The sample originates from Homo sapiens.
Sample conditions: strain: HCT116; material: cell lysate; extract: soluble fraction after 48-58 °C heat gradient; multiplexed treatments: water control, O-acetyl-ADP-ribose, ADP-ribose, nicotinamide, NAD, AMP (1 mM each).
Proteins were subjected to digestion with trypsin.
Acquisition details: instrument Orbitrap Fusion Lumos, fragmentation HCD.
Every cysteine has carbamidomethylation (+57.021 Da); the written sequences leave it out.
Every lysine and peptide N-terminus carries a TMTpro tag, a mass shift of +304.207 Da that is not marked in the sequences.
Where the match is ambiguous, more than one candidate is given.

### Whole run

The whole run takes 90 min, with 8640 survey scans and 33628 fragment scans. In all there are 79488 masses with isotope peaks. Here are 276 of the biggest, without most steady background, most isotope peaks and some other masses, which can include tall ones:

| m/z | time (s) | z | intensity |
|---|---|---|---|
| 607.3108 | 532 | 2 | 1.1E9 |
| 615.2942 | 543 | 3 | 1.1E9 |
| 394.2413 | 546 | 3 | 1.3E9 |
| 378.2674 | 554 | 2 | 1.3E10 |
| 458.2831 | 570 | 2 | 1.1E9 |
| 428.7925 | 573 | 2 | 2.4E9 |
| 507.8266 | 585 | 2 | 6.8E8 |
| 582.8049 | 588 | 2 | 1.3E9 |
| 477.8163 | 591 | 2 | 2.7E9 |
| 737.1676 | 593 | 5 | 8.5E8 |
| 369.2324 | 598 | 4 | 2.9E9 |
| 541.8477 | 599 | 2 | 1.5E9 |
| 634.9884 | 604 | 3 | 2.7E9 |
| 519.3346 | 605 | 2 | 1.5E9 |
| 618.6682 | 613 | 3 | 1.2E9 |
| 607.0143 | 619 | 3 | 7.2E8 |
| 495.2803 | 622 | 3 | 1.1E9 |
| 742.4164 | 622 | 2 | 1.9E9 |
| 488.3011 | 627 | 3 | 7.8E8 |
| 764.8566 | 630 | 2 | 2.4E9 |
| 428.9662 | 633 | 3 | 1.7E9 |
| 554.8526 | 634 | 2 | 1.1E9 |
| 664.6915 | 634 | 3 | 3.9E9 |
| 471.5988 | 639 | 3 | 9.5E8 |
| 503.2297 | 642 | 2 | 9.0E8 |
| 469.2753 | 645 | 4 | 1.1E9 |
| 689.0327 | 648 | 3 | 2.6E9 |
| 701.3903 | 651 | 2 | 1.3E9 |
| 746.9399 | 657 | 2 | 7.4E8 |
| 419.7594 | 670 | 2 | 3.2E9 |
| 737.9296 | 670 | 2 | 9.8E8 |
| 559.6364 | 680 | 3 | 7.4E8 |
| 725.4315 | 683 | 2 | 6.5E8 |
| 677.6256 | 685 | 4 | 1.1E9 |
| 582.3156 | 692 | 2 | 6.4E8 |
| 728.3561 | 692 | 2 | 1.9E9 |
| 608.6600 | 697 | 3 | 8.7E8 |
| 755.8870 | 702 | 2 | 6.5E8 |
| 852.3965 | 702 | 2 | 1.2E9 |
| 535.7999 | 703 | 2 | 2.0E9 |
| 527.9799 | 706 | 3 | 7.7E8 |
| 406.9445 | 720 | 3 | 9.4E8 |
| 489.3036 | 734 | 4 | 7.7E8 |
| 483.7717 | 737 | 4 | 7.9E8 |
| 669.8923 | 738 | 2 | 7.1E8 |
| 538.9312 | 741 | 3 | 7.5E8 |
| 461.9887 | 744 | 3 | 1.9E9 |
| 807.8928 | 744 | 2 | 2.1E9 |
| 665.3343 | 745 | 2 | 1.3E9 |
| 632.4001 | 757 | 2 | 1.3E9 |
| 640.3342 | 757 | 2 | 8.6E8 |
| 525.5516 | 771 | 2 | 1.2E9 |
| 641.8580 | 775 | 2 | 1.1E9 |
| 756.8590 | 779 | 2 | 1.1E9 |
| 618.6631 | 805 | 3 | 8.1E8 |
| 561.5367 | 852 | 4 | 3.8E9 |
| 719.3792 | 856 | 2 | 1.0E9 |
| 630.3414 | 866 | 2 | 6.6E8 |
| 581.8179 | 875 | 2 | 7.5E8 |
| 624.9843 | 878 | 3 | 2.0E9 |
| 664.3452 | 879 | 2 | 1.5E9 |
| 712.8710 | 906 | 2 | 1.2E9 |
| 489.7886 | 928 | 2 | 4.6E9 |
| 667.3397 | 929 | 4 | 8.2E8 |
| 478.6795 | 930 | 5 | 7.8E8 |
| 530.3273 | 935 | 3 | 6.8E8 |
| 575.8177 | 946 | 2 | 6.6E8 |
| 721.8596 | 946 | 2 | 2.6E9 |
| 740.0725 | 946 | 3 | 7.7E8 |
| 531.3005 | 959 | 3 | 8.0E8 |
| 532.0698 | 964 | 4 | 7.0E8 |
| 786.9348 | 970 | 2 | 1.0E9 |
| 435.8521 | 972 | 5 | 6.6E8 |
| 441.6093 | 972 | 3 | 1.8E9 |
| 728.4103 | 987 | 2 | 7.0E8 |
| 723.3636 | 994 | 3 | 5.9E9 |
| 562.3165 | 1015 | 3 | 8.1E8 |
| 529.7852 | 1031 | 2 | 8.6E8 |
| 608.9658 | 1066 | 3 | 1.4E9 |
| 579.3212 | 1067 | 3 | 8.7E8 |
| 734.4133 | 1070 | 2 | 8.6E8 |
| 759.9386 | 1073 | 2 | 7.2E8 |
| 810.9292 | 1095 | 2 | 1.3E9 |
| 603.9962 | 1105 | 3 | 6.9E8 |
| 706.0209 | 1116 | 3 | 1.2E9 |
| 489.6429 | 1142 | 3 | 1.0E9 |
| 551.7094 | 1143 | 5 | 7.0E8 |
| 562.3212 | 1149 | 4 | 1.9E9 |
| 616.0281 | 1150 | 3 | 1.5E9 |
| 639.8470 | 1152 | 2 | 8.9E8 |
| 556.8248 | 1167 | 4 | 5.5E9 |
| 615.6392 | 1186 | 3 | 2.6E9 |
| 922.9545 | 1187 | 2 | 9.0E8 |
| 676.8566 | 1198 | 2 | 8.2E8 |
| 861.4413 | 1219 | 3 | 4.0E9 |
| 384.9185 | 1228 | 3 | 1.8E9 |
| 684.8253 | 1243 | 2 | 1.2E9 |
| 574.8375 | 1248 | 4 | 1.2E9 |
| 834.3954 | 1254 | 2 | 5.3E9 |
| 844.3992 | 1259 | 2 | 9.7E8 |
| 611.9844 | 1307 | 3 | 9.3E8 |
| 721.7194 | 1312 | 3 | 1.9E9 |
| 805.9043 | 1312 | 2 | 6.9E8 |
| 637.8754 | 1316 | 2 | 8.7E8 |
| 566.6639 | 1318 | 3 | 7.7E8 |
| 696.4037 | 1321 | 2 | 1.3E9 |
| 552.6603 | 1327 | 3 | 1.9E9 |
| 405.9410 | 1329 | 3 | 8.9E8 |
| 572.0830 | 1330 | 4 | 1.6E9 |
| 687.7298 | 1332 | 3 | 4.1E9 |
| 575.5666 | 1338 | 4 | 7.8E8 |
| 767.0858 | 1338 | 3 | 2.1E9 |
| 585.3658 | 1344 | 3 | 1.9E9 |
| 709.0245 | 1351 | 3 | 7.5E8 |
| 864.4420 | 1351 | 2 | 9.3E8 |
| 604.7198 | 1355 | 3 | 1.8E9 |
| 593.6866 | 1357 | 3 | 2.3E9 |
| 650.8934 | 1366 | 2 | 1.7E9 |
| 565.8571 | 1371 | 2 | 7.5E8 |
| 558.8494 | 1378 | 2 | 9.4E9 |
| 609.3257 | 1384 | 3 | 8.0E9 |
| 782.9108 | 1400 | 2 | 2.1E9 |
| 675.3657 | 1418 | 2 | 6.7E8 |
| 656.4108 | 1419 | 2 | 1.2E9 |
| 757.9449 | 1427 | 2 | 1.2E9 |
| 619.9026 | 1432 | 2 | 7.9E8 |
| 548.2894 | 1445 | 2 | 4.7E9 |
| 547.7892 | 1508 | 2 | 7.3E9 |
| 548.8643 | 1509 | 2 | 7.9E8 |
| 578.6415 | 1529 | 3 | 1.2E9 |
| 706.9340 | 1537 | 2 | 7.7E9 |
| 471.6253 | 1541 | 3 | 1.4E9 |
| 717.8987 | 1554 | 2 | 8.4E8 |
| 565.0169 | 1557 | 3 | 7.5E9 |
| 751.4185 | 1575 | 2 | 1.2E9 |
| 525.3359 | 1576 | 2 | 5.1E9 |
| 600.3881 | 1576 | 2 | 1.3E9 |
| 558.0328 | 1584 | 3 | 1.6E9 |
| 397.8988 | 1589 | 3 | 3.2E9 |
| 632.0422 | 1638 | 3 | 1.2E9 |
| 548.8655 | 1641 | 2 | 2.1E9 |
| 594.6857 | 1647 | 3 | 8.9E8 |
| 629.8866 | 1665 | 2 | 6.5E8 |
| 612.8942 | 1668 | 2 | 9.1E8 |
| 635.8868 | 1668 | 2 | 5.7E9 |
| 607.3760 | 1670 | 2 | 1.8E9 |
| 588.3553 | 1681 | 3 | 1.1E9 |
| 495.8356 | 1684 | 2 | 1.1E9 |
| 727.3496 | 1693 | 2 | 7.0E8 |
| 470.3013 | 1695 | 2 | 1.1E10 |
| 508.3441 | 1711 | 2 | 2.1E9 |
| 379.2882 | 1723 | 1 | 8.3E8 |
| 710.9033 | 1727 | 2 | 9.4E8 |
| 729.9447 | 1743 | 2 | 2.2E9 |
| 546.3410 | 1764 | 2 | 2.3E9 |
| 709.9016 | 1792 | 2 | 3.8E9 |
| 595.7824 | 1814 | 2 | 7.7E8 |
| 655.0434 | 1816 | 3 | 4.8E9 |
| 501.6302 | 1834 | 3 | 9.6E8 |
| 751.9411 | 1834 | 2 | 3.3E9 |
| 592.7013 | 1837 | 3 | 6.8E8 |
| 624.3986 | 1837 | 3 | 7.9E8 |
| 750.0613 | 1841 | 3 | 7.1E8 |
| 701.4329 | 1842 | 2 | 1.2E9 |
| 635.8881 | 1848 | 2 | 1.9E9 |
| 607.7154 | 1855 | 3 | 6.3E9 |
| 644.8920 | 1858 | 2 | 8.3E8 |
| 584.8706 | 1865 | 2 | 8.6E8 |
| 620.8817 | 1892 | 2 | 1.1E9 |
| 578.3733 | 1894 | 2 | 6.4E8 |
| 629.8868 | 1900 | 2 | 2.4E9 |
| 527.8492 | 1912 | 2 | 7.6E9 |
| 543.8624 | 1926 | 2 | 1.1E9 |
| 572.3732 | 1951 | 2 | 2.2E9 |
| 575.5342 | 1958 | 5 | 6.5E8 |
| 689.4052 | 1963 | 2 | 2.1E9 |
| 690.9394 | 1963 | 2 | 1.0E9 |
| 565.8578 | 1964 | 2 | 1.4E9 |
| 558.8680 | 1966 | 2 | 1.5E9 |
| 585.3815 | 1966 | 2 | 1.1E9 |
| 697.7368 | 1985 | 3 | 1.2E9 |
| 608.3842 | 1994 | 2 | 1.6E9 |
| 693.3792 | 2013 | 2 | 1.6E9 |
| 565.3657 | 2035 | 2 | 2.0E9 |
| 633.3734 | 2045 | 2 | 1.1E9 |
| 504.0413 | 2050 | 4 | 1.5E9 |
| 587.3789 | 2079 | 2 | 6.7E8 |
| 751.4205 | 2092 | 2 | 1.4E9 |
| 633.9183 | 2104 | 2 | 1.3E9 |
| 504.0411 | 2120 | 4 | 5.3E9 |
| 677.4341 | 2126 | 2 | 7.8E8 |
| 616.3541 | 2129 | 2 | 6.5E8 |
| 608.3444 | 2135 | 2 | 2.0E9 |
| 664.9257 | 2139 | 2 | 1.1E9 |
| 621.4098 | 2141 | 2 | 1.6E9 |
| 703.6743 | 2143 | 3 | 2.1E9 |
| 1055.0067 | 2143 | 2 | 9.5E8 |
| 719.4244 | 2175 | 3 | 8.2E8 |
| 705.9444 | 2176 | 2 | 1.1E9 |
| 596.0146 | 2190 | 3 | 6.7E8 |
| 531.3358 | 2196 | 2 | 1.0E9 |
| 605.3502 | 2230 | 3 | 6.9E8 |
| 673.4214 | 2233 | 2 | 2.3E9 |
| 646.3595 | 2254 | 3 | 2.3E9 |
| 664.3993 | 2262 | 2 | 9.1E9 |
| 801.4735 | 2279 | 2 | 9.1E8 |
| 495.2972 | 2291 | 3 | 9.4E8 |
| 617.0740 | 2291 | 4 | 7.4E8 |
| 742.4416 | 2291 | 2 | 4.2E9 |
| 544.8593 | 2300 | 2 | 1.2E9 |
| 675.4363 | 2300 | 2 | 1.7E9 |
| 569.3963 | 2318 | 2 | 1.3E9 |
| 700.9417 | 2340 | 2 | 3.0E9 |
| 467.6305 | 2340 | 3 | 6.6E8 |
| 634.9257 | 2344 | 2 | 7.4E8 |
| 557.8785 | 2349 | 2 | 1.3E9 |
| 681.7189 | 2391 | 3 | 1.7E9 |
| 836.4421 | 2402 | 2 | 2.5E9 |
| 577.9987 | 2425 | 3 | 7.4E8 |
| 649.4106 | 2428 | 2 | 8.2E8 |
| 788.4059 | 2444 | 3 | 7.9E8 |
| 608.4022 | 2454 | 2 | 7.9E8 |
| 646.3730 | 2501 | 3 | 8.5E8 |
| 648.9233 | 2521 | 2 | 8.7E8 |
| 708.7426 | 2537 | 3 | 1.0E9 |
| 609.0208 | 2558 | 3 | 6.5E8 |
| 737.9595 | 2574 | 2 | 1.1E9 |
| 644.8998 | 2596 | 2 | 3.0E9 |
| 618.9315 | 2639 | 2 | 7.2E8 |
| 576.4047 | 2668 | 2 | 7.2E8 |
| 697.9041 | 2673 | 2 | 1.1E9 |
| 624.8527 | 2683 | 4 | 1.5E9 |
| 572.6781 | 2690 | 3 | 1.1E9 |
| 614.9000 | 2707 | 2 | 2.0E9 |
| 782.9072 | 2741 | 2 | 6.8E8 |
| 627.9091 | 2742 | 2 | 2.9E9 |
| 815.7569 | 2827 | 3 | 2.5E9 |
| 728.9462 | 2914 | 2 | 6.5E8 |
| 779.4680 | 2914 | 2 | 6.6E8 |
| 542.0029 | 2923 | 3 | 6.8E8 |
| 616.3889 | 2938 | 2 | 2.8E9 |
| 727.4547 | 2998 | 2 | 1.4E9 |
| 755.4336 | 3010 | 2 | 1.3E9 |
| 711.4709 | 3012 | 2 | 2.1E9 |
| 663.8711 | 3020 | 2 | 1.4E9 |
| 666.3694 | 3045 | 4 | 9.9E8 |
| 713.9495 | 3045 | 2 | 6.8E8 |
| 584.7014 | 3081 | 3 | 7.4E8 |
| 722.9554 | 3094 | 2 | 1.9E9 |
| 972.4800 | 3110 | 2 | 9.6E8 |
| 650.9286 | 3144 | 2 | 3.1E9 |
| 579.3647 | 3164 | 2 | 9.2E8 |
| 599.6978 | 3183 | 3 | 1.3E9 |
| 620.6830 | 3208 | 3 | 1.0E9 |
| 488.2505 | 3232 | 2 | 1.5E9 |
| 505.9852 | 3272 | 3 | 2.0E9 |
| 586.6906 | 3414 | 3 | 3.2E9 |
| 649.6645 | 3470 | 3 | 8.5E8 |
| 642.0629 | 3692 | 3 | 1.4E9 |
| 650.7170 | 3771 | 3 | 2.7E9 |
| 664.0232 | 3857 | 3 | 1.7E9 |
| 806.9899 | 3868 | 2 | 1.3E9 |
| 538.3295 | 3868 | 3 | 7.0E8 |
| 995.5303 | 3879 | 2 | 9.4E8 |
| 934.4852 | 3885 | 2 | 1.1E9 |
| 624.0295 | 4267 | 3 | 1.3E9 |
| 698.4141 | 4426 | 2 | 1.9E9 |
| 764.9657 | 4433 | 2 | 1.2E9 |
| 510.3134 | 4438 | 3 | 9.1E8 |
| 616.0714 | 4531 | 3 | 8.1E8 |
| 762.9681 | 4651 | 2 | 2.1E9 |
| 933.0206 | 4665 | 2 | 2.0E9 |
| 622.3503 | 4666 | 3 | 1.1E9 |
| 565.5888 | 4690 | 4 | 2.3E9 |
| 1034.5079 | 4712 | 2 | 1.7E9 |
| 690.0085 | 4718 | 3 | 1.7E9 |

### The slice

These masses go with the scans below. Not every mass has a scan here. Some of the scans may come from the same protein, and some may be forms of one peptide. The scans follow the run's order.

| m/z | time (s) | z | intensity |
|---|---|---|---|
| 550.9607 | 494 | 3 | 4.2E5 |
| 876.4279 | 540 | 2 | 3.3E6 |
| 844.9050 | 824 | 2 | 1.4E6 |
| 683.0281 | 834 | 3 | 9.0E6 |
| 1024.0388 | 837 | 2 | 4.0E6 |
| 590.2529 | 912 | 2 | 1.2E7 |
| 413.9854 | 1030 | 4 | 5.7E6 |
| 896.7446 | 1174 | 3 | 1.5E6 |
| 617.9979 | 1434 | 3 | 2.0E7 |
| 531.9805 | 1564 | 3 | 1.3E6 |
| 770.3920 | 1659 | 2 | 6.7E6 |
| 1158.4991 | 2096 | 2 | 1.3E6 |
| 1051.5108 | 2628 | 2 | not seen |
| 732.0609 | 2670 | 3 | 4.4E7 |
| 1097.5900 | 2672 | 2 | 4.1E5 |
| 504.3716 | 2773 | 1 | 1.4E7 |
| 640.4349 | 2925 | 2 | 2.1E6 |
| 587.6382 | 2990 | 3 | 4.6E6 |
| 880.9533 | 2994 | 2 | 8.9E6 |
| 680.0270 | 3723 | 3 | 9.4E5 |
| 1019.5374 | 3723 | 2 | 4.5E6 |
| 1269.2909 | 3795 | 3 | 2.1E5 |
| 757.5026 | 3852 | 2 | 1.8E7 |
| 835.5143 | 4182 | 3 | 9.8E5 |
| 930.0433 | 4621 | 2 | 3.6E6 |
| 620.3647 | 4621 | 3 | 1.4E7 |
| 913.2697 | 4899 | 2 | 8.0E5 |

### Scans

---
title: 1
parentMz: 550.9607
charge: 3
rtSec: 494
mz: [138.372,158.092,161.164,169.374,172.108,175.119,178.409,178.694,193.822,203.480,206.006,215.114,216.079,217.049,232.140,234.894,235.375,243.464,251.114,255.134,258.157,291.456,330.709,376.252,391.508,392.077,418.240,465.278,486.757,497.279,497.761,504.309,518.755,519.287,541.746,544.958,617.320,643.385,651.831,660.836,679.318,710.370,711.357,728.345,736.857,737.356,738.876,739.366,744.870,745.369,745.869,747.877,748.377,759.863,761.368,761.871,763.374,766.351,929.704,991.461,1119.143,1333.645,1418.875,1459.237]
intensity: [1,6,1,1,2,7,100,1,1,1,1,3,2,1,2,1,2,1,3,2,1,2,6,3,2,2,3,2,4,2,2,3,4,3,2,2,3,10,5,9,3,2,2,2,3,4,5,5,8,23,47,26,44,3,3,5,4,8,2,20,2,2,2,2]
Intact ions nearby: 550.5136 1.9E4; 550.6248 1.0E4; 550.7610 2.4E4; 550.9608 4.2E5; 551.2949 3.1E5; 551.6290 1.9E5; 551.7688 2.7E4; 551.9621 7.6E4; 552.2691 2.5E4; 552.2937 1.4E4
Candidate: AQRPQSCTSVGR (0.99)
From: G2 and S phase-expressed protein 1 (GTSE1, Q9NYZ3)
Fragment ions: 158.092 = y1-NH3 | 175.119 = y1 | 215.114 = y2-NH3 | 232.140 = y2 | 330.709 = b3(2+) | 376.252 = b1 | 418.240 = y4 | 504.309 = b2 | 519.287 = y5 | 544.958 = prec-H2O(3+) | 617.320 = b8(2+) | 643.385 = b3-NH3 | 651.831 = b9-H2O(2+) | 660.836 = b9(2+) | 679.318 = y6 | 710.370 = b10(2+) | 738.876 = b11(2+) | 766.351 = y7 | 991.461 = y9

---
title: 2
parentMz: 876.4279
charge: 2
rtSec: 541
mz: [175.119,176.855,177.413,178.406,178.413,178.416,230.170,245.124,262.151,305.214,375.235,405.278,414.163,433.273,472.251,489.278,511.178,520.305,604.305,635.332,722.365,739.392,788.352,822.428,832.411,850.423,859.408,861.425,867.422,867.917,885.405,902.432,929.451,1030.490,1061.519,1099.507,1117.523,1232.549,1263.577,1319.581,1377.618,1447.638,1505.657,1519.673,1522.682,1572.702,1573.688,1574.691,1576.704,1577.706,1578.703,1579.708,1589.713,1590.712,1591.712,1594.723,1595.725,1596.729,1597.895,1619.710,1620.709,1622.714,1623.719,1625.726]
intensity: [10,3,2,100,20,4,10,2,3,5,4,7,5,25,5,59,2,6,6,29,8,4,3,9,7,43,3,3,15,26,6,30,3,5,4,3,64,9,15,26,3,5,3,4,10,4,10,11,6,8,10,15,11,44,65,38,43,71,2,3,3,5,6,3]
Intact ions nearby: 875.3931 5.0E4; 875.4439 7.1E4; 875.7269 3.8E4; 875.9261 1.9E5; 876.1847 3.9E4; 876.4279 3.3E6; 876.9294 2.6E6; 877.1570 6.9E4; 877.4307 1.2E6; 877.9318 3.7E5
Candidate: QSDSQPNSDNLSR (0.99)
From: Pleckstrin homology domain-containing family A member 1 (PLEKHA1, Q9HB21)
Fragment ions: 175.119 = y1 | 245.124 = y2-NH3 | 262.151 = y2 | 305.214 = whole tag | 375.235 = y3 | 405.278 = a1 | 414.163 = int. PNSD | 433.273 = b1 | 472.251 = y4-NH3 | 489.278 = y4 | 520.305 = b2 | 604.305 = y5 | 635.332 = b3 | 722.365 = b4 | 788.352 = y7-NH3 | 822.428 = a5 | 832.411 = b5-H2O | 850.423 = b5 | 867.422 = prec-H2O(2+) | 867.917 = prec-NH3(2+) | 885.405 = y8-NH3 | 902.432 = y8 | 1030.490 = y9 | 1061.519 = b7 | 1099.507 = y10-H2O | 1117.523 = y10 | 1232.549 = y11 | 1263.577 = b9 | 1319.581 = y12 | 1377.618 = b10

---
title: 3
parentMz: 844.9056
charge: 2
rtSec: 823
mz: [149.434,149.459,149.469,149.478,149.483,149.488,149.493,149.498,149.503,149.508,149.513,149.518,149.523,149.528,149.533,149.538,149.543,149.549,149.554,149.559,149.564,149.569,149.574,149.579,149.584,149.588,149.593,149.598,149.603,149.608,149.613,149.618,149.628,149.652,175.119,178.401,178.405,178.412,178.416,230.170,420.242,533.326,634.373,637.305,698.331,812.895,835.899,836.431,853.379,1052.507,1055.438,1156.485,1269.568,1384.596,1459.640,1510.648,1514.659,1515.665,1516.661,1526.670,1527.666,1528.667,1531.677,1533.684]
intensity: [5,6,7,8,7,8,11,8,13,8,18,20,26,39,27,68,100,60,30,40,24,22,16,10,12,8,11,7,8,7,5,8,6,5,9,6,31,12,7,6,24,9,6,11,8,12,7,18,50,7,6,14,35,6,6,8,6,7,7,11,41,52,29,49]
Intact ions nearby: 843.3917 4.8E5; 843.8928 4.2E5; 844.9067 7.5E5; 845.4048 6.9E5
Candidate: DITSDSENSNFR (0.99)
From: Tumor necrosis factor receptor superfamily member 6 (FAS, P25445)
Fragment ions: 175.119 = y1 | 420.242 = b1 | 533.326 = b2 | 634.373 = b3 | 637.305 = y5 | 835.899 = prec-H2O(2+) | 836.431 = b5 | 853.379 = y7 | 1052.507 = b7 | 1055.438 = y9 | 1156.485 = y10 | 1269.568 = y11

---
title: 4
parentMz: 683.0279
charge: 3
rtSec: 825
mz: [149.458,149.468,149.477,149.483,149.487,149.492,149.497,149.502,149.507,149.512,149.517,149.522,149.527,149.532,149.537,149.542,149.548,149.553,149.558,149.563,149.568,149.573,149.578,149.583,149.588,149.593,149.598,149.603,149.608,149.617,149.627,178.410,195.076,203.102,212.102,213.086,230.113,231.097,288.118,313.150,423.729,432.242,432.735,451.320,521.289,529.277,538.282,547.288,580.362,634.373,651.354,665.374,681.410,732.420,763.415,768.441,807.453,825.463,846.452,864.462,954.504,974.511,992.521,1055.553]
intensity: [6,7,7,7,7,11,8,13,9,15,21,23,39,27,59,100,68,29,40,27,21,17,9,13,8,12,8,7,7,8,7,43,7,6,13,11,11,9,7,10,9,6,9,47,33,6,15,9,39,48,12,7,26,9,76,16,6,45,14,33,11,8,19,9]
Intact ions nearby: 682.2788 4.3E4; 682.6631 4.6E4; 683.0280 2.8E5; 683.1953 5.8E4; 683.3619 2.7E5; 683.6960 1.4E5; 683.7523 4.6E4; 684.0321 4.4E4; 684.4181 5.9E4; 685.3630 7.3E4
Candidate: SEIETQTEGSTEK (0.99)
From: Optineurin (OPTN, Q96CV9)
Fragment ions: 288.118 = int. TEG | 451.320 = y1 | 521.289 = b2 | 580.362 = y2 | 634.373 = b3 | 681.410 = y3 | 763.415 = b4 | 768.441 = y4 | 807.453 = y5-H2O | 825.463 = y5 | 846.452 = b5-H2O | 864.462 = b5 | 954.504 = y6 | 974.511 = b6-H2O | 992.521 = b6 | 1055.553 = y7

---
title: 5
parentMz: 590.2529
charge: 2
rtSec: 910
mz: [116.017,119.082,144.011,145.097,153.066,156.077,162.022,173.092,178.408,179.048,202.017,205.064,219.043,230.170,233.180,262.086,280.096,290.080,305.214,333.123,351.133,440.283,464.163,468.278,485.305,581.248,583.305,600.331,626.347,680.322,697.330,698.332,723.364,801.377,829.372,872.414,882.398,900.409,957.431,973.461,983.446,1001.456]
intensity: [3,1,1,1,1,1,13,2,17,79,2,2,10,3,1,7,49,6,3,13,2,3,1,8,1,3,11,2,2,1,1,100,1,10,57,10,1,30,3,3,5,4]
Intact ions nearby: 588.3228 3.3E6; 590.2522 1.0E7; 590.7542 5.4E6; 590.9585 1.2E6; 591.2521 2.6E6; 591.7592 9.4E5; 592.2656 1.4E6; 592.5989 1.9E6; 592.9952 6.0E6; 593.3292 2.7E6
Candidate: YDDMATC (0.99)
From: 14-3-3 protein theta (YWHAQ, P27348)
Fragment ions: 145.097 = int. AT-CO | 173.092 = int. AT | 179.048 = y1 | 262.086 = y2-H2O | 280.096 = y2 | 305.214 = whole tag | 333.123 = y3-H2O | 351.133 = y3 | 440.283 = a1 | 464.163 = y4-H2O | 468.278 = b1 | 581.248 = prec-H2O(2+) | 583.305 = b2 | 680.322 = b3-H2O | 698.332 = b3 | 801.377 = a4 | 829.372 = b4 | 872.414 = a5 | 882.398 = b5-H2O | 900.409 = b5 | 973.461 = a6 | 983.446 = b6-H2O | 1001.456 = b6

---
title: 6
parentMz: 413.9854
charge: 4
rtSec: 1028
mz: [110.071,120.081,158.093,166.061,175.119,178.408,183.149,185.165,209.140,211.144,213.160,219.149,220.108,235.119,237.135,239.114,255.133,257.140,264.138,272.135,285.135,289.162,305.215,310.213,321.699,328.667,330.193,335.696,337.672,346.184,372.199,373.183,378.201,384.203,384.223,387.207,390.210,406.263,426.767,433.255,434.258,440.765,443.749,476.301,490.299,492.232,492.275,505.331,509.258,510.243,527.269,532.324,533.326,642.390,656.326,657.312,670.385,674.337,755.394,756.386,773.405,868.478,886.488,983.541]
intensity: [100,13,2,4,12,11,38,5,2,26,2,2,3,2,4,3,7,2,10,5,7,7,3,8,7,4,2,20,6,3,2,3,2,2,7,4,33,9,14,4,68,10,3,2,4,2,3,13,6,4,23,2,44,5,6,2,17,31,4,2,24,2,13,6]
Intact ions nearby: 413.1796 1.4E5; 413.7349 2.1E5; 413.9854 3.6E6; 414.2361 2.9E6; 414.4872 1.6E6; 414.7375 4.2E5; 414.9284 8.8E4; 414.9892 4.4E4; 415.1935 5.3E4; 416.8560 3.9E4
Candidate: EVHPLVFHTNR (0.99)
From: GTP-binding nuclear protein Ran (RAN, P62826)
Fragment ions: 110.071 = H immonium | 120.081 = F immonium | 158.093 = y1-NH3 | 175.119 = y1 | 183.149 = int. PL-CO | 185.165 = int. LV-CO | 209.140 = int. VH-CO | 211.144 = int. PL | 213.160 = int. LV | 235.119 = int. HP | 237.135 = int. VH | 239.114 = int. HT | 255.133 = y4-H2O(2+) | 257.140 = int. FH-CO | 264.138 = y4(2+) | 272.135 = y2-NH3 | 285.135 = int. FH | 289.162 = y2 | 305.215 = whole tag | 310.213 = int. PLV | 328.667 = y5-H2O(2+) | 335.696 = b3(2+) | 337.672 = y5(2+) | 372.199 = y3-H2O | 373.183 = y3-NH3 | 378.201 = y6-H2O(2+) | 384.203 = int. VFH | 384.223 = b4(2+) | 387.207 = y6(2+) | 390.210 = y3 | 406.263 = a1 | 434.258 = b1 | 440.765 = b5(2+) | 443.749 = y7(2+) | 490.299 = b6(2+) | 492.275 = y8(2+) | 505.331 = a2 | 509.258 = y4-H2O | 510.243 = y4-NH3 | 527.269 = y4 | 533.326 = b2 | 642.390 = a3 | 656.326 = y5-H2O | 657.312 = y5-NH3 | 670.385 = b3 | 674.337 = y5 | 755.394 = y6-H2O | 756.386 = y6-NH3 | 773.405 = y6 | 868.478 = y7-H2O | 886.488 = y7 | 983.541 = y8

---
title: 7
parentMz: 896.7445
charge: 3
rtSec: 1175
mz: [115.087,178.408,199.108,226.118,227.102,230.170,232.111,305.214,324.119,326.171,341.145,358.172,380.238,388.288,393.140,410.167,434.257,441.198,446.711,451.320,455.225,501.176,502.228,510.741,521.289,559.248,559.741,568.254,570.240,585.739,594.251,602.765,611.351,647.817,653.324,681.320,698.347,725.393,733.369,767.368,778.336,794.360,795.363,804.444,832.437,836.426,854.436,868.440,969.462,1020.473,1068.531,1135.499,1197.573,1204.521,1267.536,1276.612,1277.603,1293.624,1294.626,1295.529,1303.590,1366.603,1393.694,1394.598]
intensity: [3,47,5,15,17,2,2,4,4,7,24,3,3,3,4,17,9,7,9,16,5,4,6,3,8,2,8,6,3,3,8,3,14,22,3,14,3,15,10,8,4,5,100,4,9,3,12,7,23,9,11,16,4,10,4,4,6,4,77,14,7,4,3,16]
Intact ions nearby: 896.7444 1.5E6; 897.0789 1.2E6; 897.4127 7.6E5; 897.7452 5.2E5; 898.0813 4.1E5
Candidate: ESCNPQDCVPEVDENCK (0.99)
From: Thrombospondin type-1 domain-containing protein 4 (THSD4, Q6ZMP0)
Fragment ions: 199.108 = int. PE-CO | 226.118 = int. PQ | 227.102 = int. PE | 305.214 = whole tag | 326.171 = int. VPE | 341.145 = int. PQD | 434.257 = b1 | 441.198 = int. PEVD | 451.320 = y1 | 501.176 = int. PQDC | 521.289 = b2 | 570.240 = int. PEVDE | 611.351 = y2 | 647.817 = y8(2+) | 653.324 = a3 | 681.320 = b3 | 725.393 = y3 | 767.368 = a4 | 778.336 = b4-NH3 | 795.363 = b4 | 836.426 = y4-H2O | 854.436 = y4 | 969.462 = y5 | 1020.473 = b6 | 1068.531 = y6 | 1135.499 = b7 | 1197.573 = y7 | 1267.536 = a8 | 1276.612 = y8-H2O | 1277.603 = y8-NH3 | 1294.626 = y8 | 1295.529 = b8 | 1366.603 = a9 | 1393.694 = y9 | 1394.598 = b9

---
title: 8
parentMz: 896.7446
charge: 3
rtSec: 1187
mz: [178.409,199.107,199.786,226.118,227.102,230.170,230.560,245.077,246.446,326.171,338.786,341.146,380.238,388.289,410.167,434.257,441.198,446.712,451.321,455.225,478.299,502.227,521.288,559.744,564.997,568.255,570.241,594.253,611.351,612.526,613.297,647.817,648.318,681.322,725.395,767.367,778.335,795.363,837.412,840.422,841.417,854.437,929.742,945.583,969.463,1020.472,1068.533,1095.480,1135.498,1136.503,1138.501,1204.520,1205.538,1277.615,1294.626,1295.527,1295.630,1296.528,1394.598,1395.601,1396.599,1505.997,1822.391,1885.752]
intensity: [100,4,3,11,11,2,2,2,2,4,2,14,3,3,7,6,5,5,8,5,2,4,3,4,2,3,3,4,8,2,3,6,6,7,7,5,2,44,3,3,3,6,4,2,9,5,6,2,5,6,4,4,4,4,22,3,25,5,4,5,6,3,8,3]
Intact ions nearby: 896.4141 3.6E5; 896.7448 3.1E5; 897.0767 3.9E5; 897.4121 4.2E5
The same precursor as scan 7 and at about the same time. Shared peaks include that scan's y1, y2, y3, y4, y5, y6, y8 and y8(2+).
Candidate: ESCNPQDCVPEVDENCK (0.99)
From: Thrombospondin type-1 domain-containing protein 4 (THSD4, Q6ZMP0)
Fragment ions: 326.171 = int. VPE | 341.146 = int. PQD | 434.257 = b1 | 441.198 = int. PEVD | 451.321 = y1 | 521.288 = b2 | 570.241 = int. PEVDE | 611.351 = y2 | 647.817 = y8(2+) | 648.318 = y8(2+) 13C | 681.322 = b3 | 725.395 = y3 | 767.367 = a4 | 778.335 = b4-NH3 | 795.363 = b4 | 837.412 = y4-NH3 | 854.437 = y4 | 969.463 = y5 | 1020.472 = b6 | 1068.533 = y6 | 1135.498 = b7 | 1136.503 = b7 13C | 1294.626 = y8 | 1295.527 = b8 | 1295.630 = y8 13C | 1296.528 = b8 13C | 1394.598 = b9 | 1395.601 = b9 13C | 1396.599 = b9 13C2

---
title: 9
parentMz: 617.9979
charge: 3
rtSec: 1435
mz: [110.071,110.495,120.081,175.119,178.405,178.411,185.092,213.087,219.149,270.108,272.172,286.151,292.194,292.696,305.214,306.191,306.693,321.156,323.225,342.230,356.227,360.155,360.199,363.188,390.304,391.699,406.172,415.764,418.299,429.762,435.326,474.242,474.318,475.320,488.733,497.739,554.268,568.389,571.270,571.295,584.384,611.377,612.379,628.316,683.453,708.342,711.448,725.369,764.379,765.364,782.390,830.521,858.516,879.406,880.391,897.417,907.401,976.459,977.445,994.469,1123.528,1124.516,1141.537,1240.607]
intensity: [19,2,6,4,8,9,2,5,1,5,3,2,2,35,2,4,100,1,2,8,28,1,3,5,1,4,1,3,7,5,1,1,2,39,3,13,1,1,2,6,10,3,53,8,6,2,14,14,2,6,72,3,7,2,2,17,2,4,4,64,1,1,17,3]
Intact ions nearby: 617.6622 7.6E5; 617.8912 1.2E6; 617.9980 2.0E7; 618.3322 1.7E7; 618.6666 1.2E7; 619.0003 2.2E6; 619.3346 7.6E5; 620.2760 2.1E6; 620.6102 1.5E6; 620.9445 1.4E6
Candidate: LGHVFPDGPGPNGQR (0.99)
From: Methionine-R-sulfoxide reductase B2, mitochondrial (MSRB2, Q9Y3D2)
Fragment ions: 110.071 = H immonium | 120.081 = F immonium | 175.119 = y1 | 185.092 = int. PD-CO | 213.087 = int. PD | 270.108 = int. PDG | 286.151 = y5(2+) | 305.214 = whole tag | 306.693 = b3(2+) | 356.227 = b4(2+) | 360.155 = int. FPD | 360.199 = y3 | 363.188 = y7(2+) | 390.304 = a1 | 391.699 = y8(2+) | 418.299 = b1 | 429.762 = b5(2+) | 474.242 = y4 | 475.320 = b2 | 488.733 = y10-H2O(2+) | 497.739 = y10(2+) | 554.268 = y5-NH3 | 571.270 = y11(2+) | 571.295 = y5 | 584.384 = a3 | 612.379 = b3 | 628.316 = y6 | 683.453 = a4 | 708.342 = y7-NH3 | 711.448 = b4 | 725.369 = y7 | 765.364 = y8-NH3 | 782.390 = y8 | 830.521 = a5 | 858.516 = b5 | 879.406 = y9-H2O | 880.391 = y9-NH3 | 897.417 = y9 | 976.459 = y10-H2O | 977.445 = y10-NH3 | 994.469 = y10 | 1123.528 = y11-H2O | 1124.516 = y11-NH3 | 1141.537 = y11 | 1240.607 = y12

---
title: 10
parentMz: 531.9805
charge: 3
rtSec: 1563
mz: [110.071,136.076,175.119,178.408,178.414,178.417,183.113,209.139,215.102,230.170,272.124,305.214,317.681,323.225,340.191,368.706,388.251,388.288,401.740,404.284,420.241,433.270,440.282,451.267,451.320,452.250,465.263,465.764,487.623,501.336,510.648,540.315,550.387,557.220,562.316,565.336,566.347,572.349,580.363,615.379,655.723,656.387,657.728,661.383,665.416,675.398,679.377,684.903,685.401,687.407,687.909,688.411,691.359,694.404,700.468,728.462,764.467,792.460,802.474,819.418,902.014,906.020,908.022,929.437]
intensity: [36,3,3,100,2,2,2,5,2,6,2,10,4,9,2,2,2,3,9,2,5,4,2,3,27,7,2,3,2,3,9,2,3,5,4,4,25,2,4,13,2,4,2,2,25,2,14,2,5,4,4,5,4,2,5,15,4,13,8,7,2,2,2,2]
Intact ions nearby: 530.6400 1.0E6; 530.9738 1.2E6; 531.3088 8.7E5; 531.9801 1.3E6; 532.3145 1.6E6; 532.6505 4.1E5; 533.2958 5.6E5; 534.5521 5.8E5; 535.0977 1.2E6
Candidate: M[Oxidation]LNIHVDK (0.99)
From: WD repeat-containing protein 47 (WDR47, O94967)
Fragment ions: 110.071 = H immonium | 305.214 = whole tag | 401.740 = y4(2+) | 451.320 = y1 | 452.250 = b1 | 465.263 = b5(2+) | 501.336 = b2-CH4SO | 510.648 = prec-CH4SO(3+) | 565.336 = b2 | 566.347 = y2 | 615.379 = b3-CH4SO | 665.416 = y3 | 679.377 = b3 | 728.462 = b4-CH4SO | 764.467 = a4 | 792.460 = b4 | 802.474 = y4

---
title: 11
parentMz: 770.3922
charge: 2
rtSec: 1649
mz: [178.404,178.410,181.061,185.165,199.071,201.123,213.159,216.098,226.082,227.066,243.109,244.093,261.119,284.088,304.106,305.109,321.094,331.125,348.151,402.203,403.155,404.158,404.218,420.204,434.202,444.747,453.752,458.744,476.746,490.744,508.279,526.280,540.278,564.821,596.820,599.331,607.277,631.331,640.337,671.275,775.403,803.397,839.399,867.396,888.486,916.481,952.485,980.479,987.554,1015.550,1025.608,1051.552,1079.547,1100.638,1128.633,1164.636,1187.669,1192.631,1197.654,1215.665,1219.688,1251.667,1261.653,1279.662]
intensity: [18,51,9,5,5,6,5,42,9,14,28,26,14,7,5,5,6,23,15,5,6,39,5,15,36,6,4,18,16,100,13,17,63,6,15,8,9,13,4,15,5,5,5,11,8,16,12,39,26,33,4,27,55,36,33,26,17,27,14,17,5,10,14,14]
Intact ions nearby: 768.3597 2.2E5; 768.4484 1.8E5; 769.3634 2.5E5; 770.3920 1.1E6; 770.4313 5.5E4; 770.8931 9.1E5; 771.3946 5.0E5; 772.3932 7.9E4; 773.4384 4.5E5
Candidate: none found

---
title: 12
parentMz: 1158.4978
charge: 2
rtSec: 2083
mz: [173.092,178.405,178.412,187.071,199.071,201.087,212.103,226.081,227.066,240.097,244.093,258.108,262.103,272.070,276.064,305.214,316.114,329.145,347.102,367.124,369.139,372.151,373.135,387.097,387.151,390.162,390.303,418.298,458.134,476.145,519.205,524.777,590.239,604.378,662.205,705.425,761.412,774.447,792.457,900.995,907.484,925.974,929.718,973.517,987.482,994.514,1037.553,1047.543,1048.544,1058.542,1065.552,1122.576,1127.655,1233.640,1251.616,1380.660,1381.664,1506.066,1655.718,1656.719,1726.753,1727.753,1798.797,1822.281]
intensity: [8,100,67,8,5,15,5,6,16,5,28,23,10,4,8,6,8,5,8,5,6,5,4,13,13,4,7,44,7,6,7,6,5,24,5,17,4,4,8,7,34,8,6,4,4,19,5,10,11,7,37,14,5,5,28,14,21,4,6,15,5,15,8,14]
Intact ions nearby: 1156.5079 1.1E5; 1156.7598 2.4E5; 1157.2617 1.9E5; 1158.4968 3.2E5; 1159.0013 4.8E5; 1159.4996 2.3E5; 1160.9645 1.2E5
Candidate: LWTSDSAGEECDAAEGAEN (0.99)
From: 14-3-3 protein theta (YWHAQ, P27348)
Fragment ions: 173.092 = int. AE-CO | 187.071 = int. GE | 201.087 = int. AE | 240.097 = int. AGE-H2O | 244.093 = y2-H2O | 258.108 = int. AGE | 262.103 = y2 | 276.064 = int. CD | 305.214 = whole tag | 316.114 = y3-NH3 | 329.145 = int. AAEG | 347.102 = int. CDA | 372.151 = y4-H2O | 373.135 = y4-NH3 | 387.151 = int. AGEE | 390.162 = y4 | 390.303 = a1 | 418.298 = b1 | 476.145 = int. GEEC | 519.205 = y5 | 590.239 = y6 | 604.378 = b2 | 705.425 = b3 | 774.447 = b4-H2O | 792.457 = b4 | 907.484 = b5 | 994.514 = b6 | 1037.553 = a7 | 1047.543 = b7-H2O | 1048.544 = b7-H2O 13C | 1065.552 = b7 | 1122.576 = b8 | 1251.616 = b9 | 1380.660 = b10 | 1381.664 = b10 13C | 1655.718 = b12 | 1726.753 = b13

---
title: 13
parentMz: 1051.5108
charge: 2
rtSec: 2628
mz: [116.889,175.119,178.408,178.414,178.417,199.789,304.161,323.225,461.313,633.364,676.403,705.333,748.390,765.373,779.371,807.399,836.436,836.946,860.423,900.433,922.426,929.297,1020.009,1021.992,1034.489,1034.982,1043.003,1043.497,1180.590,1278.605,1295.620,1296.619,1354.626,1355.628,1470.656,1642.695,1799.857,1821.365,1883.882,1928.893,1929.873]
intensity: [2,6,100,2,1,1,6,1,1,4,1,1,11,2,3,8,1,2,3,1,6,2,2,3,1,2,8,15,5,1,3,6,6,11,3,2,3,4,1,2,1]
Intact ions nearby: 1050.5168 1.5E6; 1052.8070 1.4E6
Candidate: RGDDGIFDDNFIEER (0.99)
From: Sorting nexin-3 (SNX3, O60493)
Fragment ions: 175.119 = y1 | 304.161 = y2 | 461.313 = b1 | 633.364 = b3 | 705.333 = b10(2+) | 748.390 = b4 | 807.399 = y6 | 922.426 = y7 | 1043.003 = prec-NH3(2+) | 1043.497 = prec-NH3(2+) 13C | 1180.590 = b8 | 1295.620 = b9 | 1354.626 = y11

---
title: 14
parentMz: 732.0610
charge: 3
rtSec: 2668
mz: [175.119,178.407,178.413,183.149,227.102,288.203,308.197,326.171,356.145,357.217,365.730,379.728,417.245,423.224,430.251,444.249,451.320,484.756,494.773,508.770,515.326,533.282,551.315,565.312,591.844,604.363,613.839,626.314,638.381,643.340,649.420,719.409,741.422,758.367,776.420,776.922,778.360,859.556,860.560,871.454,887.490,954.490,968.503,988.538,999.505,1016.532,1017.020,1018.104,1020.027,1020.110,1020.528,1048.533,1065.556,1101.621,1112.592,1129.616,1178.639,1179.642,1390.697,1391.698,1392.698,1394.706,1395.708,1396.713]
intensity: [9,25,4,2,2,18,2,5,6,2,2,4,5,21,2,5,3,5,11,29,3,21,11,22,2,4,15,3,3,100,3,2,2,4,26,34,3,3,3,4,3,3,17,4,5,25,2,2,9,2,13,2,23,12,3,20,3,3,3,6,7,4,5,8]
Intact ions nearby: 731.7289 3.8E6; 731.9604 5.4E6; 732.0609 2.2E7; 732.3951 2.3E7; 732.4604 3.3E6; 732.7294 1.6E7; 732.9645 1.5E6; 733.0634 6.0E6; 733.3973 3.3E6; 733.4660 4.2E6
Candidate: RAPEEELPPLDPEEIR (0.99)
From: Ribonucleoprotein PTB-binding 1 (RAVER1, Q8IY67)
Fragment ions: 175.119 = y1 | 227.102 = int. PE | 288.203 = y2 | 308.197 = int. LPP | 326.171 = int. PLD | 356.145 = int. PEE | 379.728 = b4(2+) | 417.245 = y3 | 423.224 = int. PPLD | 444.249 = b5(2+) | 484.756 = y8(2+) | 508.770 = b6(2+) | 515.326 = b2-NH3 | 533.282 = y9(2+) | 565.312 = b7(2+) | 613.839 = b8(2+) | 626.314 = y5-NH3 | 643.340 = y5 | 741.422 = b4-NH3 | 758.367 = y6 | 776.420 = b11(2+) | 776.922 = b11(2+) 13C | 871.454 = y7 | 887.490 = b5 | 968.503 = y8 | 988.538 = a6 | 999.505 = b6-NH3 | 1016.532 = b6 | 1048.533 = y9-NH3 | 1065.556 = y9 | 1101.621 = a7 | 1112.592 = b7-NH3 | 1129.616 = b7 | 1178.639 = y10 | 1179.642 = y10 13C

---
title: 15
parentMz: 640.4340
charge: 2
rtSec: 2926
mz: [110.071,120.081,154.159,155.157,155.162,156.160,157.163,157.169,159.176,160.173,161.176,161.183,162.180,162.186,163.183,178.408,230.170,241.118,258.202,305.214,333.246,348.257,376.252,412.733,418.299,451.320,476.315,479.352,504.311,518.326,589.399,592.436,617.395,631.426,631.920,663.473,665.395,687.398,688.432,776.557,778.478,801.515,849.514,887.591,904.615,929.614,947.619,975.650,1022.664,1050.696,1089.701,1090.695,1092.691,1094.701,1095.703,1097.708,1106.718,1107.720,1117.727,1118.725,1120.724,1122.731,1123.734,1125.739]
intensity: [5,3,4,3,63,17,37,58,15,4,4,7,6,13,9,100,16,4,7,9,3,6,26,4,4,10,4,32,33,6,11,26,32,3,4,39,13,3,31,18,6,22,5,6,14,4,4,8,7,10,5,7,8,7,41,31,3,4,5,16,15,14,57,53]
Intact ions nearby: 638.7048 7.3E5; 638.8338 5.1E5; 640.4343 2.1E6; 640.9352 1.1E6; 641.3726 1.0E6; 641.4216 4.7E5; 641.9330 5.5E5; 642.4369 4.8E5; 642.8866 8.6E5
Candidate: not identified

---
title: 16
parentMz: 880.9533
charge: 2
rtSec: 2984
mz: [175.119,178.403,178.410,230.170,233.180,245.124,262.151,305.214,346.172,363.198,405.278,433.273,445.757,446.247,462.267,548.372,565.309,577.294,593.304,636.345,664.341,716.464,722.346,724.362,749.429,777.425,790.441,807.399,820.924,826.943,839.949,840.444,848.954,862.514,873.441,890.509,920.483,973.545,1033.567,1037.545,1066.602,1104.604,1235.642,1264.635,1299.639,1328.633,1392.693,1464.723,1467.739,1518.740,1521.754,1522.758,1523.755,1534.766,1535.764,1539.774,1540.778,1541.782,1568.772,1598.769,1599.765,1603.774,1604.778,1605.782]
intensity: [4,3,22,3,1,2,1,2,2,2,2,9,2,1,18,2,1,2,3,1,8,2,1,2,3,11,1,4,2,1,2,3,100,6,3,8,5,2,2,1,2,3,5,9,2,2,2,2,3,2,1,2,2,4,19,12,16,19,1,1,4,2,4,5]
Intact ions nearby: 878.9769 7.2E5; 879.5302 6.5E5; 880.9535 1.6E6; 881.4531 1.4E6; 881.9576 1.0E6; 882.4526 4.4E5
Candidate: QCAIIM[Oxidation]FDVTSR (0.99)
From: GTP-binding nuclear protein Ran (RAN, P62826)
Fragment ions: 175.119 = y1 | 245.124 = y2-NH3 | 262.151 = y2 | 305.214 = whole tag | 346.172 = y3-NH3 | 363.198 = y3 | 405.278 = a1 | 433.273 = b1 | 462.267 = y4 | 565.309 = a2 | 577.294 = y5 | 593.304 = b2 | 636.345 = a3 | 664.341 = b3 | 724.362 = y6 | 749.429 = a4 | 777.425 = b4 | 807.399 = y7-CH4SO | 848.954 = prec-CH4SO(2+) | 862.514 = a5 | 890.509 = b5 | 920.483 = y8-CH4SO | 973.545 = b6-CH4SO | 1033.567 = y9-CH4SO | 1037.545 = b6 | 1104.604 = y10-CH4SO | 1235.642 = b8-CH4SO | 1264.635 = y11-CH4SO | 1299.639 = b8 | 1328.633 = y11 | 1568.772 = b11-H2O

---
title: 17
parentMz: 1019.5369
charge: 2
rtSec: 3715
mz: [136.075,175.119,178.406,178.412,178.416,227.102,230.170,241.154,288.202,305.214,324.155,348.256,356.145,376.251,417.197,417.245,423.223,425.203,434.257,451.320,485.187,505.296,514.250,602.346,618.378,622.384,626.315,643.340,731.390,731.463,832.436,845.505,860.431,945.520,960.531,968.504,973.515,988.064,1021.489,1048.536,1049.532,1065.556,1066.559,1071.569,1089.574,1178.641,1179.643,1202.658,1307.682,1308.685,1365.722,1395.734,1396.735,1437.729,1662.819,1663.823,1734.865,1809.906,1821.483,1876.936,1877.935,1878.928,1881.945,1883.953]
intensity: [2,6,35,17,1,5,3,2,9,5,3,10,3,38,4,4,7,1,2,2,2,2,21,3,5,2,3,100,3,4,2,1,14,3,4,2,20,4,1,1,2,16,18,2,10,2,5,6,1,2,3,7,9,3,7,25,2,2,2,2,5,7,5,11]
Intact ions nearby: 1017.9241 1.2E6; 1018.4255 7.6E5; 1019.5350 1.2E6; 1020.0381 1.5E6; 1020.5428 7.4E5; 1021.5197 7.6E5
Against scan 14, this peptide measures about 156.10 Da lighter. The peaks in common include that scan's y1, y2, y3, y5, y8, y9 and y10. Shifted by that mass: scan 14's b5 to 731.390 (b4 here), b6 to 860.431 (b5 here), b7 to 973.515 (b6 here).
Candidate: APEEELPPLDPEEIR (0.99)
From: Ribonucleoprotein PTB-binding 1 (RAVER1, Q8IY67)
Fragment ions: 175.119 = y1 | 227.102 = int. PE | 288.202 = y2 | 305.214 = whole tag | 348.256 = a1 | 356.145 = int. PEE | 376.251 = b1 | 417.245 = y3 | 423.223 = int. PPLD | 485.187 = int. PEEE | 602.346 = b3 | 626.315 = y5-NH3 | 643.340 = y5 | 731.390 = b4 | 832.436 = a5 | 860.431 = b5 | 945.520 = a6 | 968.504 = y8 | 973.515 = b6 | 1048.536 = y9-NH3 | 1065.556 = y9 | 1066.559 = y9 13C | 1178.641 = y10 | 1307.682 = y11 | 1395.734 = b10 | 1396.735 = b10 13C | 1662.819 = y14

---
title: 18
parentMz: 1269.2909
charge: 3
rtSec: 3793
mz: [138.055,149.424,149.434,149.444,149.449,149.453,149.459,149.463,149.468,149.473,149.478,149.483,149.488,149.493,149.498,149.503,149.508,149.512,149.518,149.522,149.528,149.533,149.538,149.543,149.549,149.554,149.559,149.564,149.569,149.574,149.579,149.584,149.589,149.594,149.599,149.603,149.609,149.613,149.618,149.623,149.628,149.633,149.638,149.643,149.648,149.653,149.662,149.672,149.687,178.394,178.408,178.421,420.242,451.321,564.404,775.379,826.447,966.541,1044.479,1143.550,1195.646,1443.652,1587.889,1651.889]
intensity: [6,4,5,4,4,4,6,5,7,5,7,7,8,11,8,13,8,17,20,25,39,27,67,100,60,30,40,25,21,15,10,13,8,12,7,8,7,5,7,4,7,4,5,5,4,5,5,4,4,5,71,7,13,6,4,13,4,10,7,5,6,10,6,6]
Candidate: DPEEPGDVGAGDPNSDQGLPVLM[Oxidation]TQGTEDLK (0.90)
From: R3H and coiled-coil domain-containing protein 1 (R3HCC1, Q9Y3T6)
Fragment ions: 420.242 = b1 | 451.321 = y1 | 564.404 = y2 | 775.379 = b4 | 826.447 = y12(2+) | 966.541 = y6 | 1044.479 = b7 | 1143.550 = b8 | 1195.646 = y8 | 1443.652 = b12 | 1587.889 = y12-CH4SO | 1651.889 = y12

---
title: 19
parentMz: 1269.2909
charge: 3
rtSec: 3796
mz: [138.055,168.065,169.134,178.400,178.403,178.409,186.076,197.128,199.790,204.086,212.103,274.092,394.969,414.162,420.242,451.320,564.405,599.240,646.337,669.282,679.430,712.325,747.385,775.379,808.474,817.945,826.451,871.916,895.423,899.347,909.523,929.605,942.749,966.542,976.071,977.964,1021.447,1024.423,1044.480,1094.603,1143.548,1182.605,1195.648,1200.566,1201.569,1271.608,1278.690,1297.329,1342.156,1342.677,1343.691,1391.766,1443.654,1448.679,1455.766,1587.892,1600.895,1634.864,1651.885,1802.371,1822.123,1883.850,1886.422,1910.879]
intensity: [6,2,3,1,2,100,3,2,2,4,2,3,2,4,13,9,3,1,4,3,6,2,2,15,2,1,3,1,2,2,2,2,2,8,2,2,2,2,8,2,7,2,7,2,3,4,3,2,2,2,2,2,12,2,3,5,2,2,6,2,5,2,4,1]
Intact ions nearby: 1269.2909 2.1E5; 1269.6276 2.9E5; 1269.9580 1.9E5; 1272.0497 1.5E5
Same precursor as scan 18 and at about the same time. Shared peaks include scan 18's b8, b12, y1, y2, y6, y8, y12 and y12(2+).
Candidate: DPEEPGDVGAGDPNSDQGLPVLM[Oxidation]TQGTEDLK (0.99)
From: R3H and coiled-coil domain-containing protein 1 (R3HCC1, Q9Y3T6)
Fragment ions: 414.162 = int. DPNS | 420.242 = b1 | 451.320 = y1 | 564.405 = y2 | 599.240 = int. PNSDQG | 646.337 = b3 | 679.430 = y3 | 747.385 = a4 | 775.379 = b4 | 808.474 = y4 | 826.451 = y12(2+) | 909.523 = y5 | 966.542 = y6 | 1044.480 = b7 | 1094.603 = y7 | 1143.548 = b8 | 1195.648 = y8 | 1200.566 = b9 | 1271.608 = b10 | 1278.690 = y9-CH4SO | 1342.677 = y9 | 1343.691 = y9 13C | 1391.766 = y10-CH4SO | 1443.654 = b12 | 1455.766 = y10 | 1587.892 = y12-CH4SO | 1634.864 = y12-NH3 | 1651.885 = y12

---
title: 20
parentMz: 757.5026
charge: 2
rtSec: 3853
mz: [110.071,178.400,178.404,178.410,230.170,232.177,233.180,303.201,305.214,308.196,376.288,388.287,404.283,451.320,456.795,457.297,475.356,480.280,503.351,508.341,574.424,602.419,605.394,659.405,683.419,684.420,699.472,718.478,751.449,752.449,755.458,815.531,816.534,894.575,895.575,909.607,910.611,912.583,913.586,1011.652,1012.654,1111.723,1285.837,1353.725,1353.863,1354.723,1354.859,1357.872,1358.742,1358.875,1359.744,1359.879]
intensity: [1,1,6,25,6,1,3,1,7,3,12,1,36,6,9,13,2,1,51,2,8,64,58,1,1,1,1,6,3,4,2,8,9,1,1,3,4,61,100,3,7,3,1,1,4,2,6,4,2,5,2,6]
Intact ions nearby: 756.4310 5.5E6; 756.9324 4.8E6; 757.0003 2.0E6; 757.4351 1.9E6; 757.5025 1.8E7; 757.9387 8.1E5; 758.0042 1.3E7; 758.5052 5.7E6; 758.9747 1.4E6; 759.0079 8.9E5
Candidate: VVVPPLPGK (0.99)
From: Sorting nexin-3 (SNX3, O60493)
Fragment ions: 305.214 = whole tag | 308.196 = int. PPL | 376.288 = a1 | 404.283 = b1 | 451.320 = y1 | 456.795 = y6(2+) | 475.356 = a2 | 503.351 = b2 | 508.341 = y2 | 574.424 = a3 | 602.419 = b3 | 605.394 = y3 | 699.472 = b4 | 718.478 = y4 | 815.531 = y5 | 909.607 = b6 | 912.583 = y6 | 1011.652 = y7

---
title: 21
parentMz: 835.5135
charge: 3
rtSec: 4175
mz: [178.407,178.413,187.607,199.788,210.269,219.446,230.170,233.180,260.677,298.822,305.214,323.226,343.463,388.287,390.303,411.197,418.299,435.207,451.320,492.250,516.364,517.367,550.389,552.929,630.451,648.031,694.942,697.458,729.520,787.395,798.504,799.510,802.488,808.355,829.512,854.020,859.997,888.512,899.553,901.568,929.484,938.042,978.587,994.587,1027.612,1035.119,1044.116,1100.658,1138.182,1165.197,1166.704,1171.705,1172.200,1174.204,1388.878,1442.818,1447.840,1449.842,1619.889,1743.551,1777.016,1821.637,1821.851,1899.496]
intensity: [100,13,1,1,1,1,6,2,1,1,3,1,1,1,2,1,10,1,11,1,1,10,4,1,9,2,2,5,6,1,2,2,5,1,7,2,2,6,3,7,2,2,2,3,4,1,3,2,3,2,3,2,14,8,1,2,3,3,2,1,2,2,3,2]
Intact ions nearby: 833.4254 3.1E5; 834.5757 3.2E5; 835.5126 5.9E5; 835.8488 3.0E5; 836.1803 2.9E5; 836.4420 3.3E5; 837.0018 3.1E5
Candidate: LVLVGDGGTGKTTFVK (0.99)
From: GTP-binding nuclear protein Ran (RAN, P62826)
Fragment ions: 305.214 = whole tag | 390.303 = a1 | 418.299 = b1 | 451.320 = y1 | 517.367 = b2 | 550.389 = y2 | 630.451 = b3 | 694.942 = y7(2+) | 697.458 = y3 | 729.520 = b4 | 798.504 = y4 | 802.488 = y10(2+) | 829.512 = prec-H2O(3+) | 854.020 = b12(2+) | 859.997 = y11(2+) | 888.512 = y12(2+) | 899.553 = y5 | 901.568 = b6 | 938.042 = y13(2+) | 994.587 = y14(2+) | 1027.612 = b15(2+) | 1035.119 = y15-H2O(2+) | 1044.116 = y15(2+) | 1388.878 = y7

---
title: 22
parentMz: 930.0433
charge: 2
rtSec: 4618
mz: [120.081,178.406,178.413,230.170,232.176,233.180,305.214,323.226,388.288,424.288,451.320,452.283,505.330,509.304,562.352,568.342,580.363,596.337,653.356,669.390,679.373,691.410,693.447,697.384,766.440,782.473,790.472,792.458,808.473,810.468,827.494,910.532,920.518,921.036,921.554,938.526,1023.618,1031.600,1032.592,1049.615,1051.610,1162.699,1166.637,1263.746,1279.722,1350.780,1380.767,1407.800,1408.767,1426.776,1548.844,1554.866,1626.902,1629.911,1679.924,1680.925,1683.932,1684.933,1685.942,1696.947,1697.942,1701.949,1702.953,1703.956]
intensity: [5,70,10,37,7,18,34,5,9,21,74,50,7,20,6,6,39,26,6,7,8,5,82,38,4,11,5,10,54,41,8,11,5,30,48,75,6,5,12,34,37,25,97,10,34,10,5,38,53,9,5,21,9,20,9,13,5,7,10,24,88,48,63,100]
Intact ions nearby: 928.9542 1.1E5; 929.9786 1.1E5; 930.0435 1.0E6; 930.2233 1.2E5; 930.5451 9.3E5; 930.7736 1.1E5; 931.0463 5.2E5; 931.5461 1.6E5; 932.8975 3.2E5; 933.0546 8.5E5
Candidate: FGSTLQLDLEK (0.99)
From: R3H and coiled-coil domain-containing protein 1 (R3HCC1, Q9Y3T6)
Fragment ions: 120.081 = F immonium | 305.214 = whole tag | 424.288 = a1 | 451.320 = y1 | 452.283 = b1 | 509.304 = b2 | 562.352 = y2-H2O | 568.342 = a3 | 580.363 = y2 | 596.337 = b3 | 669.390 = a4 | 679.373 = b4-H2O | 693.447 = y3 | 697.384 = b4 | 782.473 = a5 | 792.458 = b5-H2O | 808.473 = y4 | 810.468 = b5 | 910.532 = a6 | 920.518 = b6-H2O | 921.036 = prec-H2O(2+) | 921.554 = y5 | 938.526 = b6 | 1023.618 = a7 | 1031.600 = y6-H2O | 1032.592 = y6-NH3 | 1049.615 = y6 | 1051.610 = b7 | 1162.699 = y7 | 1166.637 = b8 | 1263.746 = y8 | 1279.722 = b9 | 1350.780 = y9 | 1380.767 = a10 | 1407.800 = y10 | 1408.767 = b10

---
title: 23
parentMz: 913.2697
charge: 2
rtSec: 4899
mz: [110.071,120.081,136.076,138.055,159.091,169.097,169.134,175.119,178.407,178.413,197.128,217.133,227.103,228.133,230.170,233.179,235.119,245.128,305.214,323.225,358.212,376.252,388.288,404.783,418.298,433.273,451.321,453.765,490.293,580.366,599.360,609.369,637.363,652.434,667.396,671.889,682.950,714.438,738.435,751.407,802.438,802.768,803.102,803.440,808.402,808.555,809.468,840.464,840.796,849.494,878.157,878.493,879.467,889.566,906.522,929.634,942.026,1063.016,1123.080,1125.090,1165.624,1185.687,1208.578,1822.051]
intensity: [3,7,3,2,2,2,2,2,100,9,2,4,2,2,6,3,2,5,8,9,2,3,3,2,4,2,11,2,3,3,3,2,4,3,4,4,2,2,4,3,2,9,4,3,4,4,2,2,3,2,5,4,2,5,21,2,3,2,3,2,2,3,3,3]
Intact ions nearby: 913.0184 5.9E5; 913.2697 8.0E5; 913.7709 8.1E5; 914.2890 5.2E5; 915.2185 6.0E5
Candidate: not identified

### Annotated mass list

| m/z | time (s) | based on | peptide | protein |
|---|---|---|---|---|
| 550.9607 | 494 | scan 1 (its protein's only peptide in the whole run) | AQRPQSCTSVGR | GTSE1 (rests on one peptide) |
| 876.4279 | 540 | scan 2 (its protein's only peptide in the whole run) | QSDSQPNSDNLSR | PLEKHA1 (rests on one peptide) |
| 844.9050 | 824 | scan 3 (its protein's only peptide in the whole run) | DITSDSENSNFR | FAS (rests on one peptide) |
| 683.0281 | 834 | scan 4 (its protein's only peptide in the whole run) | SEIETQTEGSTEK | OPTN (rests on one peptide) |
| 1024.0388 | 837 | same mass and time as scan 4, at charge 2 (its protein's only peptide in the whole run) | SEIETQTEGSTEK | OPTN (rests on one peptide) |
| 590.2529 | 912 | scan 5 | YDDMATC | YWHAQ |
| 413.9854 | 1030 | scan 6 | EVHPLVFHTNR | RAN |
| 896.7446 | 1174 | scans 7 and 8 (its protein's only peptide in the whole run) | ESCNPQDCVPEVDENCK | THSD4 (rests on one peptide) |
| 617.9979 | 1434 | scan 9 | LGHVFPDGPGPNGQR | MSRB2 |
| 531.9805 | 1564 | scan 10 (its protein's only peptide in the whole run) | M[Oxidation]LNIHVDK | WDR47 (rests on one peptide) |
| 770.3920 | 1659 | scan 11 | not assigned | - |
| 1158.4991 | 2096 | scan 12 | LWTSDSAGEECDAAEGAEN | YWHAQ |
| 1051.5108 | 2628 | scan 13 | RGDDGIFDDNFIEER | SNX3 |
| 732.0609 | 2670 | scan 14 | RAPEEELPPLDPEEIR | RAVER1 |
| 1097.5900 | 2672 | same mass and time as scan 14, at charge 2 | RAPEEELPPLDPEEIR | RAVER1 |
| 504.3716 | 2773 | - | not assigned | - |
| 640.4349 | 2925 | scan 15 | not assigned | - |
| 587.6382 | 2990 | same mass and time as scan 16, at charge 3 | QCAIIM[Oxidation]FDVTSR | RAN |
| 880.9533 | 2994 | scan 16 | QCAIIM[Oxidation]FDVTSR | RAN |
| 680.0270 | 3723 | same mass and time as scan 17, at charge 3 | APEEELPPLDPEEIR | RAVER1 |
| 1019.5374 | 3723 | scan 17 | APEEELPPLDPEEIR | RAVER1 |
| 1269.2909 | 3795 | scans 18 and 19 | DPEEPGDVGAGDPNSDQGLPVLM[Oxidation]TQGTEDLK | R3HCC1 |
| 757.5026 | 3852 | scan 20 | VVVPPLPGK | SNX3 |
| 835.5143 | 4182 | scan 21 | LVLVGDGGTGKTTFVK | RAN |
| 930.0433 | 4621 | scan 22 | FGSTLQLDLEK | R3HCC1 |
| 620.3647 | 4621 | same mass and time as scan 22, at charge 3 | FGSTLQLDLEK | R3HCC1 |
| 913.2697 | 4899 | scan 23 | not assigned | - |

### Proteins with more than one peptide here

- Scans 5 and 12: 2 peptides of 14-3-3 protein theta (YWHAQ, P27348). These scans cover residues 19-25 and 227-245 of its 245 residues.
- Scans 6, 16 and 21: 3 peptides of GTP-binding nuclear protein Ran (RAN, P62826). These scans cover residues 13-28, 46-56 and 84-95 of its 216 residues.
- Scans 13 and 20: 2 peptides of Sorting nexin-3 (SNX3, O60493). These scans cover residues 87-95 and 104-118 of its 162 residues.
- Scans 14 and 17: 2 peptides of Ribonucleoprotein PTB-binding 1 (RAVER1, Q8IY67). These scans cover residues 30-45 of its 606 residues.
- Scans 18, 19 and 22: 2 peptides of R3H and coiled-coil domain-containing protein 1 (R3HCC1, Q9Y3T6). These scans cover residues 166-196 and 234-244 of its 440 residues.